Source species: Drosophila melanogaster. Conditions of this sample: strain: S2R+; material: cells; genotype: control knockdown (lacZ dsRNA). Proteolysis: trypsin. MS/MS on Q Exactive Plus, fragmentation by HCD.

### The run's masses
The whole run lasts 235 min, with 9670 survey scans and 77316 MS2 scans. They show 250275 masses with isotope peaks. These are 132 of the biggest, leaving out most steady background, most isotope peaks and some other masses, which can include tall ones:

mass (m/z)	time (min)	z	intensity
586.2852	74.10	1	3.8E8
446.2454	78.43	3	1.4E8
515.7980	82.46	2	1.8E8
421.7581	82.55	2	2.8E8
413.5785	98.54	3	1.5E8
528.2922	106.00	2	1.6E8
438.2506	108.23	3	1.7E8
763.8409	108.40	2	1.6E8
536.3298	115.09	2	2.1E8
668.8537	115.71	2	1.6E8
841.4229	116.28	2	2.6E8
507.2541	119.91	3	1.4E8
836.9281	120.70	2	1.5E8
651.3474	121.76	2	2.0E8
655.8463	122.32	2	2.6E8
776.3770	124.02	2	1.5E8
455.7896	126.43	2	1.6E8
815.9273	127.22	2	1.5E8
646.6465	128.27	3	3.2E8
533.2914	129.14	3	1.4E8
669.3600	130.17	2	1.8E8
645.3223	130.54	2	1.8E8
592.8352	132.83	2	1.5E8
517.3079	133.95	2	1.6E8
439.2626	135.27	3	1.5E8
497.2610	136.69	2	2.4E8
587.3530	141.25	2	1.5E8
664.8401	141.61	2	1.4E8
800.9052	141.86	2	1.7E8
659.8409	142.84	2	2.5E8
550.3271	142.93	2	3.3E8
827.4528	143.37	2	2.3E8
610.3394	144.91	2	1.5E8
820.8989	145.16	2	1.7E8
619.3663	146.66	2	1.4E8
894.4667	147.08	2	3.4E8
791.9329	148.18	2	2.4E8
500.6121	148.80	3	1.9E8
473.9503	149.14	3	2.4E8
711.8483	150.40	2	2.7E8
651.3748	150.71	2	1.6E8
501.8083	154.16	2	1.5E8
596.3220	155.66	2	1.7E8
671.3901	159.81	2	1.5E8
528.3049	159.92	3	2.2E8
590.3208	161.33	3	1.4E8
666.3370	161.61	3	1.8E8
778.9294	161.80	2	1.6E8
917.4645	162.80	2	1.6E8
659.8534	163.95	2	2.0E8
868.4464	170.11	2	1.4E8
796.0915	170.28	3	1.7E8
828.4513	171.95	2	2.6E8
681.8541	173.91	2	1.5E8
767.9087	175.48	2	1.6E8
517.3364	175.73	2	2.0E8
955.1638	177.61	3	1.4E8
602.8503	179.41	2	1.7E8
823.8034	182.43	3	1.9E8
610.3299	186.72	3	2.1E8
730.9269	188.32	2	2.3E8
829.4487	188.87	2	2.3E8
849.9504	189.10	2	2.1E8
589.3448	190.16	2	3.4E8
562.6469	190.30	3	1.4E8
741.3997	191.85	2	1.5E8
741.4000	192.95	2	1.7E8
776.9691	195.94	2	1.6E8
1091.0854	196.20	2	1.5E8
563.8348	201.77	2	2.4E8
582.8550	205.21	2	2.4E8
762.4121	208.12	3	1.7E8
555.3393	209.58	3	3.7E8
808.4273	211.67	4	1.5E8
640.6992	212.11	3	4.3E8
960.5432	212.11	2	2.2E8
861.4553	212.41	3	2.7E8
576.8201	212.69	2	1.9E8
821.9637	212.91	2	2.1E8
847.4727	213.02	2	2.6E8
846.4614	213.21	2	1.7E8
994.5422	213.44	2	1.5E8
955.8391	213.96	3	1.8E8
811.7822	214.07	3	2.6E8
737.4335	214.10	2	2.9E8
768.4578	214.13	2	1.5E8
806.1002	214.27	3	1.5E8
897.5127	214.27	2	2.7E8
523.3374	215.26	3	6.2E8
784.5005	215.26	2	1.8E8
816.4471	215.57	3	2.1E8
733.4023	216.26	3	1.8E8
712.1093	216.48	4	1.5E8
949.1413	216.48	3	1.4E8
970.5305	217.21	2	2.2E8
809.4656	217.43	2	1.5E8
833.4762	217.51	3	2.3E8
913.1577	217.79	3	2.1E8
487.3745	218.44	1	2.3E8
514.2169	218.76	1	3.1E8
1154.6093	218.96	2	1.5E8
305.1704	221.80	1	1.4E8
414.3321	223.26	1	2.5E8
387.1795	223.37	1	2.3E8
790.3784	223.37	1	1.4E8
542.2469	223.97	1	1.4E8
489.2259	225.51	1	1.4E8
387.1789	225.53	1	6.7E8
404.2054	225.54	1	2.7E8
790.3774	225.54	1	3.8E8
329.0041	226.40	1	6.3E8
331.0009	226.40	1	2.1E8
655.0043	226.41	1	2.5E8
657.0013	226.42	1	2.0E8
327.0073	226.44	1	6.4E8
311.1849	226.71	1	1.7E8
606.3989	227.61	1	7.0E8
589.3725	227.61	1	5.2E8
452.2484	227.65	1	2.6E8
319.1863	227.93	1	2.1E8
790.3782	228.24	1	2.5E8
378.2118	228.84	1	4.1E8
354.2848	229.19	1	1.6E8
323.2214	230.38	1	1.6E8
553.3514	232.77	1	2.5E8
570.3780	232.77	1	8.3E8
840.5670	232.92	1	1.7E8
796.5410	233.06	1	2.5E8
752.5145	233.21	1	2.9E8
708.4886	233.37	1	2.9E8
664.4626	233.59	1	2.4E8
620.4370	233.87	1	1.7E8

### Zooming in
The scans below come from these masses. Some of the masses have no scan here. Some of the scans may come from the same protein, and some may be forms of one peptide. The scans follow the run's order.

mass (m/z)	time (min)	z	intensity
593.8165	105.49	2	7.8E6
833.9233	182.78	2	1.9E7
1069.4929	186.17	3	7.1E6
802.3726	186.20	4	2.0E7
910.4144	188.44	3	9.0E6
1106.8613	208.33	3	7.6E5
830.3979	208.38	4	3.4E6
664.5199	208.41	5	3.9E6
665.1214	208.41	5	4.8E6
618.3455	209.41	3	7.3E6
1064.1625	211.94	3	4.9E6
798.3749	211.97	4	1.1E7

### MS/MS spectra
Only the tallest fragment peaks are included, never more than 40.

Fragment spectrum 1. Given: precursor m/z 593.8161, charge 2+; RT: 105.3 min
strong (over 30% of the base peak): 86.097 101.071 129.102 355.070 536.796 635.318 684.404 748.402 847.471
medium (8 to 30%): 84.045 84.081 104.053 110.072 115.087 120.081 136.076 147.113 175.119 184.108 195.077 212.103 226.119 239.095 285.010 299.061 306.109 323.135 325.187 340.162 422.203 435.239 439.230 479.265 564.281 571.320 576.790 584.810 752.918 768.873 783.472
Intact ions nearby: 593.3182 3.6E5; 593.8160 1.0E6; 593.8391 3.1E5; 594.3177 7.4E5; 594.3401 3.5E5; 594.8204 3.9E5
Fragment annotation:
175.119	y1 +R
435.239	y3 +IM[Oxidation]
564.281	y4 +E
635.318	y5 +A
748.402	y6 +L
847.471	y7 +V
536.796	y9++ +PQ
212.103	b2 +NP
340.162	b3 +Q
439.230	b4 +V
571.320	y5-CH4SO
684.404	y6-CH4SO
783.472	y7-CH4SO
479.265	y8-H2O++
195.077	b2-NH3
323.135	b3-NH3
422.203	b4-NH3
184.108	a2
584.810	precursor-H2O++
226.119	internal-PQ
325.187	internal-PQV
84.045	Imm-E-H2O
86.097	Imm-L/I
101.071	Imm-Q
104.053	Imm-M
Interpretation: NPQVLAEIM[Oxidation]R (0.99)
From: GH01576p (msk, Q86NK4)

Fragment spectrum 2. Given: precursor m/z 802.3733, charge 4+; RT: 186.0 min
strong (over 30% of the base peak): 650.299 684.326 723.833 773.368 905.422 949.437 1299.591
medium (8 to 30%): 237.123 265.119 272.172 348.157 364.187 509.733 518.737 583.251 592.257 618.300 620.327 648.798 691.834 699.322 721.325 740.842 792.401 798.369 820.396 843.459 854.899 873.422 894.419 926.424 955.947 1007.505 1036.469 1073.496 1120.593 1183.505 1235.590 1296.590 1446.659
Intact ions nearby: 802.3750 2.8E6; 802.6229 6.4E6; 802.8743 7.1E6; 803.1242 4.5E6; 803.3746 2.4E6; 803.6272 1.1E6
Fragment annotation:
684.326	y6
798.369	y7 +N
926.424	y8 +Q
1073.496	y9 +F
1299.591	y11 +PE
650.299	y11++
1446.659	y12 +F
723.833	y12++
773.368	y13++ +V
854.899	y14++ +Y
905.422	y15++ +T
955.947	y16++ +T
721.325	b6
820.396	b7 +V
949.437	b8 +E
1036.469	b9 +S
518.737	b9++
1183.505	b10 +M[Oxidation]
592.257	b10++
1296.590	b11 +L
648.798	b11++
699.322	b12++ +T
620.327	y6-CH4SO
1235.590	y11-CH4SO
618.300	y11-CH4SO++
691.834	y12-CH4SO++
873.422	y15-CH4SO++
509.733	b9-H2O++
583.251	b10-H2O++
740.842	b13-H2O++
792.401	a7
237.123	internal-TY-CO
265.119	internal-TY
348.157	internal-SM[Oxidation]L
364.187	internal-TYV
Interpretation: ASYRDQVESM[Oxidation]LTTYVFPEFQNPAGHM[Oxidation]R (0.99)
From: GH01576p (msk, Q86NK4)

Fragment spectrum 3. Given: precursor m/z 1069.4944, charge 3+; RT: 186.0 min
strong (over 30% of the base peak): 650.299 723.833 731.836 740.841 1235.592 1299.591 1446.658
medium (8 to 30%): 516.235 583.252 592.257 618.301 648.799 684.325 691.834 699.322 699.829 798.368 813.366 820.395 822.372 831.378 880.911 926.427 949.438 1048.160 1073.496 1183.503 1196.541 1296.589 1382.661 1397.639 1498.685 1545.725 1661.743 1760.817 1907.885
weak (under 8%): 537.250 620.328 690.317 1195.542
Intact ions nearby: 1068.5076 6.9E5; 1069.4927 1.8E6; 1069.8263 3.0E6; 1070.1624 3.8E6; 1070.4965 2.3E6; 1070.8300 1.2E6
Same neutral mass as scan 2, in a different charge state and at about the same time. The peaks in common include scan 2's y6, y7, y8, y9, y11, y11++, y12 and y12++.
Fragment annotation:
516.235	y4
684.325	y6 +PA
798.368	y7 +N
926.427	y8 +Q
1073.496	y9 +F
537.250	y9++
1299.591	y11 +PE
650.299	y11++
1446.658	y12 +F
723.833	y12++
1545.725	y13 +V
820.395	b7
949.438	b8 +E
1183.503	b10 +SM[Oxidation]
592.257	b10++
1296.589	b11 +L
648.799	b11++
1397.639	b12 +T
699.322	b12++
1498.685	b13 +T
1661.743	b14 +Y
831.378	b14++
1760.817	b15 +V
880.911	b15++
1907.885	b16 +F
620.328	y6-CH4SO
1235.592	y11-CH4SO
618.301	y11-CH4SO++
1382.661	y12-CH4SO
691.834	y12-CH4SO++
583.252	b10-H2O++
690.317	b12-H2O++
740.841	b13-H2O++
822.372	b14-H2O++
1196.541	b20-NH3++
1048.160	precursor-CH4SO+++
699.829	b12++ isotope
Interpretation: ASYRDQVESM[Oxidation]LTTYVFPEFQNPAGHM[Oxidation]R (0.99)
From: GH01576p (msk, Q86NK4)

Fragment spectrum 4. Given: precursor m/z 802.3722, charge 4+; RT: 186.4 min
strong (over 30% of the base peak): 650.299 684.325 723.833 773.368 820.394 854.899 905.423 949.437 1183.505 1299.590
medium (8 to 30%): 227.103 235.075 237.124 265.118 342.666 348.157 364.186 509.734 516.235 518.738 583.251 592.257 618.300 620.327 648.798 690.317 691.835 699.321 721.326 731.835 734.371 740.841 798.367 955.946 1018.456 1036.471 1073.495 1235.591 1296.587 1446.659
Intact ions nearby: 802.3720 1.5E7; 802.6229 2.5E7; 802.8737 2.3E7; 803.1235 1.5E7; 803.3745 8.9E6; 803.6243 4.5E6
Same neutral mass as scan 3, in a different charge state and at about the same time. The peaks in common include scan 3's y4, y6, y7, y9, y11, y11++, y12 and y12++.
Fragment annotation:
516.235	y4
684.325	y6 +PA
342.666	y6++
798.367	y7 +N
1073.495	y9 +FQ
1299.590	y11 +PE
650.299	y11++
1446.659	y12 +F
723.833	y12++
773.368	y13++ +V
854.899	y14++ +Y
905.423	y15++ +T
955.946	y16++ +T
721.326	b6
820.394	b7 +V
949.437	b8 +E
1036.471	b9 +S
518.738	b9++
1183.505	b10 +M[Oxidation]
592.257	b10++
1296.587	b11 +L
648.798	b11++
699.321	b12++ +T
620.327	y6-CH4SO
734.371	y7-CH4SO
1235.591	y11-CH4SO
618.300	y11-CH4SO++
691.835	y12-CH4SO++
1018.456	b9-H2O
509.734	b9-H2O++
583.251	b10-H2O++
690.317	b12-H2O++
740.841	b13-H2O++
227.103	internal-PE
235.075	internal-SM[Oxidation]
237.124	internal-TY-CO
265.118	internal-TY
348.157	internal-SM[Oxidation]L
364.186	internal-TYV
Interpretation: ASYRDQVESM[Oxidation]LTTYVFPEFQNPAGHM[Oxidation]R (0.99)
From: GH01576p (msk, Q86NK4)

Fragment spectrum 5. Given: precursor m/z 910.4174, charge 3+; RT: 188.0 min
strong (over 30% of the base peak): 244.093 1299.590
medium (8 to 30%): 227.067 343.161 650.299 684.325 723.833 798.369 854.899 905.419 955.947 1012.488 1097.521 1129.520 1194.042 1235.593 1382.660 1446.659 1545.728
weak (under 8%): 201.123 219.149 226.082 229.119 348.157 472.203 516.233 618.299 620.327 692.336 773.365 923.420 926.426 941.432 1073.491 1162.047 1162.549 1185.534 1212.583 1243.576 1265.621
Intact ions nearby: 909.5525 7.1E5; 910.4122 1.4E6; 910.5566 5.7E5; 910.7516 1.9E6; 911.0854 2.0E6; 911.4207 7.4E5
Against scan 4, the neutral mass is about 477.23 Da lighter. Shared peaks include that scan's y11, y11++, y12, y12++, y13++, y14++, y15++ and y16++. Moved by the same mass: scan 4's b6 to 244.093 (b2 here), b7 to 343.161 (b3 here), b8 to 472.203 (b4 here).
Fragment annotation:
516.233	y4
684.325	y6 +PA
798.369	y7 +N
926.426	y8 +Q
1073.491	y9 +F
1299.590	y11 +PE
650.299	y11++
1446.659	y12 +F
723.833	y12++
1545.728	y13 +V
773.365	y13++
854.899	y14++ +Y
905.419	y15++ +T
955.947	y16++ +T
1012.488	y17++ +L
1129.520	y19++ +SM[Oxidation]
1194.042	y20++ +E
1243.576	y21++ +V
244.093	b2 +DQ
343.161	b3 +V
472.203	b4 +E
620.327	y6-CH4SO
1235.593	y11-CH4SO
618.299	y11-CH4SO++
1382.660	y12-CH4SO
1097.521	y19-CH4SO++
1162.047	y20-CH4SO++
226.082	b2-H2O
227.067	b2-NH3
201.123	internal-VE-CO
229.119	internal-VE
348.157	internal-SM[Oxidation]L
1162.549	y20-CH4SO++ isotope
Interpretation: DQVESM[Oxidation]LTTYVFPEFQNPAGHM[Oxidation]R (0.99)
From: GH01576p (msk, Q86NK4)

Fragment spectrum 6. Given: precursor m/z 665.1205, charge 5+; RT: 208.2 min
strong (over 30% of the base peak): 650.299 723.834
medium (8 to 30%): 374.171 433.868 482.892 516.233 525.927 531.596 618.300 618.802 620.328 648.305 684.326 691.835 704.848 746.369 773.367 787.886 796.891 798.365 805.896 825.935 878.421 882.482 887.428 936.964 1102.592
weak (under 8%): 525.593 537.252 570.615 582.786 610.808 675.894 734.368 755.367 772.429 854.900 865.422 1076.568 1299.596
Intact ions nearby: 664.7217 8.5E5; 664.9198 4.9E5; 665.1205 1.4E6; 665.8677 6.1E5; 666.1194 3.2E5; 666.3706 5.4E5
Fragment annotation:
516.233	y4
684.326	y6 +PA
798.365	y7 +N
537.252	y9++ +FQ
1299.596	y11 +PE
650.299	y11++
433.868	y11+++
723.834	y12++ +F
482.892	y12+++
773.367	y13++ +V
854.900	y14++ +Y
582.786	b10++
648.305	b11++ +M
704.848	b12++ +L
755.367	b13++ +T
805.896	b14++ +T
887.428	b15++ +Y
936.964	b16++ +V
620.328	y6-CH4SO
734.368	y7-CH4SO
618.300	y11-CH4SO++
691.835	y12-CH4SO++
746.369	b13-H2O++
796.891	b14-H2O++
878.421	b15-H2O++
374.171	internal-FPE
618.802	y11-CH4SO++ isotope
Interpretation: KASYRDQVESMLTTYVFPEFQNPAGHM[Oxidation]R at M+3 (0.85)
From: GH01576p (msk, Q86NK4)

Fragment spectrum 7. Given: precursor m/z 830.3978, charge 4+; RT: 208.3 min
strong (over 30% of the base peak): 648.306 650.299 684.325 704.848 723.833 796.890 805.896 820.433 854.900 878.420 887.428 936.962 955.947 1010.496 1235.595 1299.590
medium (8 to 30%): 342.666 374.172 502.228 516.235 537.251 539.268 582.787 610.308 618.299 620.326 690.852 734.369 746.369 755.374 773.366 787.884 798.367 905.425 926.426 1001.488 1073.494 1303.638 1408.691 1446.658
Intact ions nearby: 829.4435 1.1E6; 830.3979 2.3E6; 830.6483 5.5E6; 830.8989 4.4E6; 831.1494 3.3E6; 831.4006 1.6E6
Relative to scan 2, the neutral mass is about 112.10 Da heavier. Recurring here: scan 2's y11, y11++, y12, y12++, y13++, y14++, y15++ and y16++. Shifted by that mass, divided by the ion's charge: scan 2's b10++ to 648.306 (b11++ here), b11 to 1408.691 (b12 here), b11++ to 704.848 (b12++ here), b12++ to 755.374 (b13++ here).
Fragment annotation:
516.235	y4
684.325	y6 +PA
342.666	y6++
798.367	y7 +N
926.426	y8 +Q
1073.494	y9 +F
537.251	y9++
1299.590	y11 +PE
650.299	y11++
1446.658	y12 +F
723.833	y12++
773.366	y13++ +V
854.900	y14++ +Y
905.425	y15++ +T
955.947	y16++ +T
539.268	b9++
582.787	b10++ +S
648.306	b11++ +M
1408.691	b12 +L
704.848	b12++
755.374	b13++ +T
805.896	b14++ +T
887.428	b15++ +Y
936.962	b16++ +V
1010.496	b17++ +F
620.326	y6-CH4SO
734.369	y7-CH4SO
1235.595	y11-CH4SO
618.299	y11-CH4SO++
746.369	b13-H2O++
796.890	b14-H2O++
878.420	b15-H2O++
1001.488	b17-H2O++
374.172	internal-FPE
502.228	internal-PEFQ
Interpretation: KASYRDQVESMLTTYVFPEFQNPAGHM[Oxidation]R (0.98)
From: GH01576p (msk, Q86NK4)

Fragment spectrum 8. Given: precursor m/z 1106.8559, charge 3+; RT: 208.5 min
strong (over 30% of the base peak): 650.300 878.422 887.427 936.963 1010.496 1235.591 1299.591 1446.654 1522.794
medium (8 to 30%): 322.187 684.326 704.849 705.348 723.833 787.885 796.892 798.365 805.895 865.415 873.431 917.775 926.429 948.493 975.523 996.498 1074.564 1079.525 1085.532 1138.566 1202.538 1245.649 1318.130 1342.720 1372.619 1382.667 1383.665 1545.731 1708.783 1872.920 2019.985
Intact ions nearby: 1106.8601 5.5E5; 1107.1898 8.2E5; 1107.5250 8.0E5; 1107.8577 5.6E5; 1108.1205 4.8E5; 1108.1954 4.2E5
Same neutral mass as scan 7, at another charge and at about the same time. Shared peaks include that scan's b17++, y6, y7, y8, y11, y11++, y12 and y12++.
Fragment annotation:
684.326	y6
798.365	y7 +N
926.429	y8 +Q
1202.538	y10 +EF
1299.591	y11 +P
650.300	y11++
1446.654	y12 +F
723.833	y12++
1545.731	y13 +V
1708.783	y14 +Y
1235.591	y21++
948.493	b8
704.849	b12++
805.895	b14++ +TT
887.427	b15++ +Y
1872.920	b16 +V
936.963	b16++
2019.985	b17 +F
1010.496	b17++
1318.130	b22++
1382.667	y12-CH4SO
796.892	b14-H2O++
878.422	b15-H2O++
1085.532	precursor-CH4SO+++
705.348	b12++ isotope
1383.665	y12-CH4SO isotope
Interpretation: KASYRDQVESMLTTYVFPEFQNPAGHM[Oxidation]R (0.90)
From: GH01576p (msk, Q86NK4)

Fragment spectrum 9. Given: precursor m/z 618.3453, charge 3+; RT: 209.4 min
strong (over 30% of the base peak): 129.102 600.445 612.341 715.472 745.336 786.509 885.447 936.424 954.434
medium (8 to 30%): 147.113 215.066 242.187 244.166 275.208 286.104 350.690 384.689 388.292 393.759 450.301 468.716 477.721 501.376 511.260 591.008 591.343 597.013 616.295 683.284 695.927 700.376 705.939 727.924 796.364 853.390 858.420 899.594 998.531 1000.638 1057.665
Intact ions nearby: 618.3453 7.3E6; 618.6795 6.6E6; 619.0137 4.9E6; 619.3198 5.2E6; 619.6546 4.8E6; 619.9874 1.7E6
Fragment annotation:
147.113	y1 +K
275.208	y2 +K
388.292	y3 +L
501.376	y4 +L
600.445	y5 +V
715.472	y6 +D
786.509	y7 +A
393.759	y7++
899.594	y8 +L
450.301	y8++
1000.638	y9 +T
1057.665	y10 +G
727.924	y13++ +HM[Oxidation]I
215.066	b2 +[Acetyl]-DG
286.104	b3 +A
683.284	b6 +LHM[Oxidation]
796.364	b7 +I
853.390	b8 +G
954.434	b9 +T
477.721	b9++
129.102	y1-H2O
695.927	y13-CH4SO++
936.424	b9-H2O
468.716	b9-H2O++
597.013	precursor-CH4SO+++
612.341	precursor-H2O+++
242.187	internal-LK
Interpretation: [Acetyl]-DGALHM[Oxidation]IGTLADVLLKK (0.85)
From: GH01576p (msk, Q86NK4)

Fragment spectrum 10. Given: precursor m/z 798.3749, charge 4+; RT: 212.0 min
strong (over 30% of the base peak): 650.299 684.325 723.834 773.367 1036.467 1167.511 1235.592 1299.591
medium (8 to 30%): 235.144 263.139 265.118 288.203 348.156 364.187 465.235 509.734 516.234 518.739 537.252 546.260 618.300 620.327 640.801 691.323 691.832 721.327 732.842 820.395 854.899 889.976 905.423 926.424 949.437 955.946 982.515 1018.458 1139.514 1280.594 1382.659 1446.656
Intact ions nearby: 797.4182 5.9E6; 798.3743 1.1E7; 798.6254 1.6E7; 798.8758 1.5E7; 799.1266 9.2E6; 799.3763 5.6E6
Relative to scan 4, the neutral mass is about 15.99 Da lighter. The peaks in common include that scan's y11, y11++, y12, y12++, y13++, y14++, y15++ and y16++. Shifted by that mass, divided by the ion's charge: that scan's b10 to 1167.511, b11 to 1280.594, b11++ to 640.801, b12++ to 691.323.
Fragment annotation:
516.234	y4
684.325	y6 +PA
926.424	y8 +QN
537.252	y9++ +F
1299.591	y11 +PE
650.299	y11++
1446.656	y12 +F
723.834	y12++
773.367	y13++ +V
854.899	y14++ +Y
905.423	y15++ +T
955.946	y16++ +T
1235.592	y21++
721.327	b6
820.395	b7 +V
949.437	b8 +E
1036.467	b9 +S
518.739	b9++
1167.511	b10 +M
1280.594	b11 +L
640.801	b11++
691.323	b12++ +T
620.327	y6-CH4SO
618.300	y11-CH4SO++
1382.659	y12-CH4SO
691.832	y12-CH4SO++
1018.458	b9-H2O
509.734	b9-H2O++
732.842	b13-H2O++
1139.514	a10
235.144	internal-YV-CO
263.139	internal-YV
265.118	internal-TY
364.187	internal-TYV
465.235	internal-TTYV
Interpretation: ASYRDQVESMLTTYVFPEFQNPAGHM[Oxidation]R (0.99)
From: GH01576p (msk, Q86NK4)

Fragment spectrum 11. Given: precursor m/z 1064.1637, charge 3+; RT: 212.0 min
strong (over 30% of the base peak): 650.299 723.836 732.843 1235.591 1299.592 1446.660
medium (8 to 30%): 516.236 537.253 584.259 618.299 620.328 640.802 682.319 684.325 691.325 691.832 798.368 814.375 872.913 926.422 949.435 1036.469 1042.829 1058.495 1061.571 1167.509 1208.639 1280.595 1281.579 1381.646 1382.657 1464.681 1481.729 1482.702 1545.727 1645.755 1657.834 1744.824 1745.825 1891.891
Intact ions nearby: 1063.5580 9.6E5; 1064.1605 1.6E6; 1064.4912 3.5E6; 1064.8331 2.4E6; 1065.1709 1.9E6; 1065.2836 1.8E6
Same neutral mass as scan 10, at another charge and at about the same time. Recurring here: that scan's y6, y8, y9++, y11, y11++, y12, y12++ and y21++.
Fragment annotation:
516.236	y4
684.325	y6 +PA
798.368	y7 +N
926.422	y8 +Q
537.253	y9++ +F
1299.592	y11 +PE
650.299	y11++
1446.660	y12 +F
723.836	y12++
1545.727	y13 +V
1235.591	y21++
949.435	b8
1036.469	b9 +S
1167.509	b10 +M
584.259	b10++
1280.595	b11 +L
640.802	b11++
1381.646	b12 +T
691.325	b12++
1482.702	b13 +T
1645.755	b14 +Y
1744.824	b15 +V
872.913	b15++
1891.891	b16 +F
620.328	y6-CH4SO
1281.579	y11-H2O
618.299	y11-CH4SO++
1382.657	y12-CH4SO
691.832	y12-CH4SO++
1481.729	y13-CH4SO
682.319	b12-H2O++
1464.681	b13-H2O
732.843	b13-H2O++
814.375	b14-H2O++
1042.829	precursor-CH4SO+++
1058.495	precursor-NH3+++
1745.825	b15 isotope
Interpretation: ASYRDQVESMLTTYVFPEFQNPAGHM[Oxidation]R (0.99)
From: GH01576p (msk, Q86NK4)

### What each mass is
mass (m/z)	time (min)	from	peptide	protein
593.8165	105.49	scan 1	NPQVLAEIM[Oxidation]R	msk
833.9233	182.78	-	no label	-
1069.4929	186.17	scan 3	ASYRDQVESM[Oxidation]LTTYVFPEFQNPAGHM[Oxidation]R	msk
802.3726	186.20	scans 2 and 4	ASYRDQVESM[Oxidation]LTTYVFPEFQNPAGHM[Oxidation]R	msk
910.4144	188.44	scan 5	DQVESM[Oxidation]LTTYVFPEFQNPAGHM[Oxidation]R	msk
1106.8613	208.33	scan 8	KASYRDQVESMLTTYVFPEFQNPAGHM[Oxidation]R	msk
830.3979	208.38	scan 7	KASYRDQVESMLTTYVFPEFQNPAGHM[Oxidation]R	msk
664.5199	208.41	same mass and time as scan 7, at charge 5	KASYRDQVESMLTTYVFPEFQNPAGHM[Oxidation]R	msk
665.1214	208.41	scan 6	KASYRDQVESMLTTYVFPEFQNPAGHM[Oxidation]R at M+3	msk
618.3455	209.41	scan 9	[Acetyl]-DGALHM[Oxidation]IGTLADVLLKK	msk
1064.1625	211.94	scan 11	ASYRDQVESMLTTYVFPEFQNPAGHM[Oxidation]R	msk
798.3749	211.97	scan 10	ASYRDQVESMLTTYVFPEFQNPAGHM[Oxidation]R	msk

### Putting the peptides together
- Scans 1, 2, 3, 4, 5, 6, 7, 8, 9, 10 and 11: 5 peptides of GH01576p (msk, Q86NK4). These scans cover residues 432-475 and 492-501 of its 1049 residues.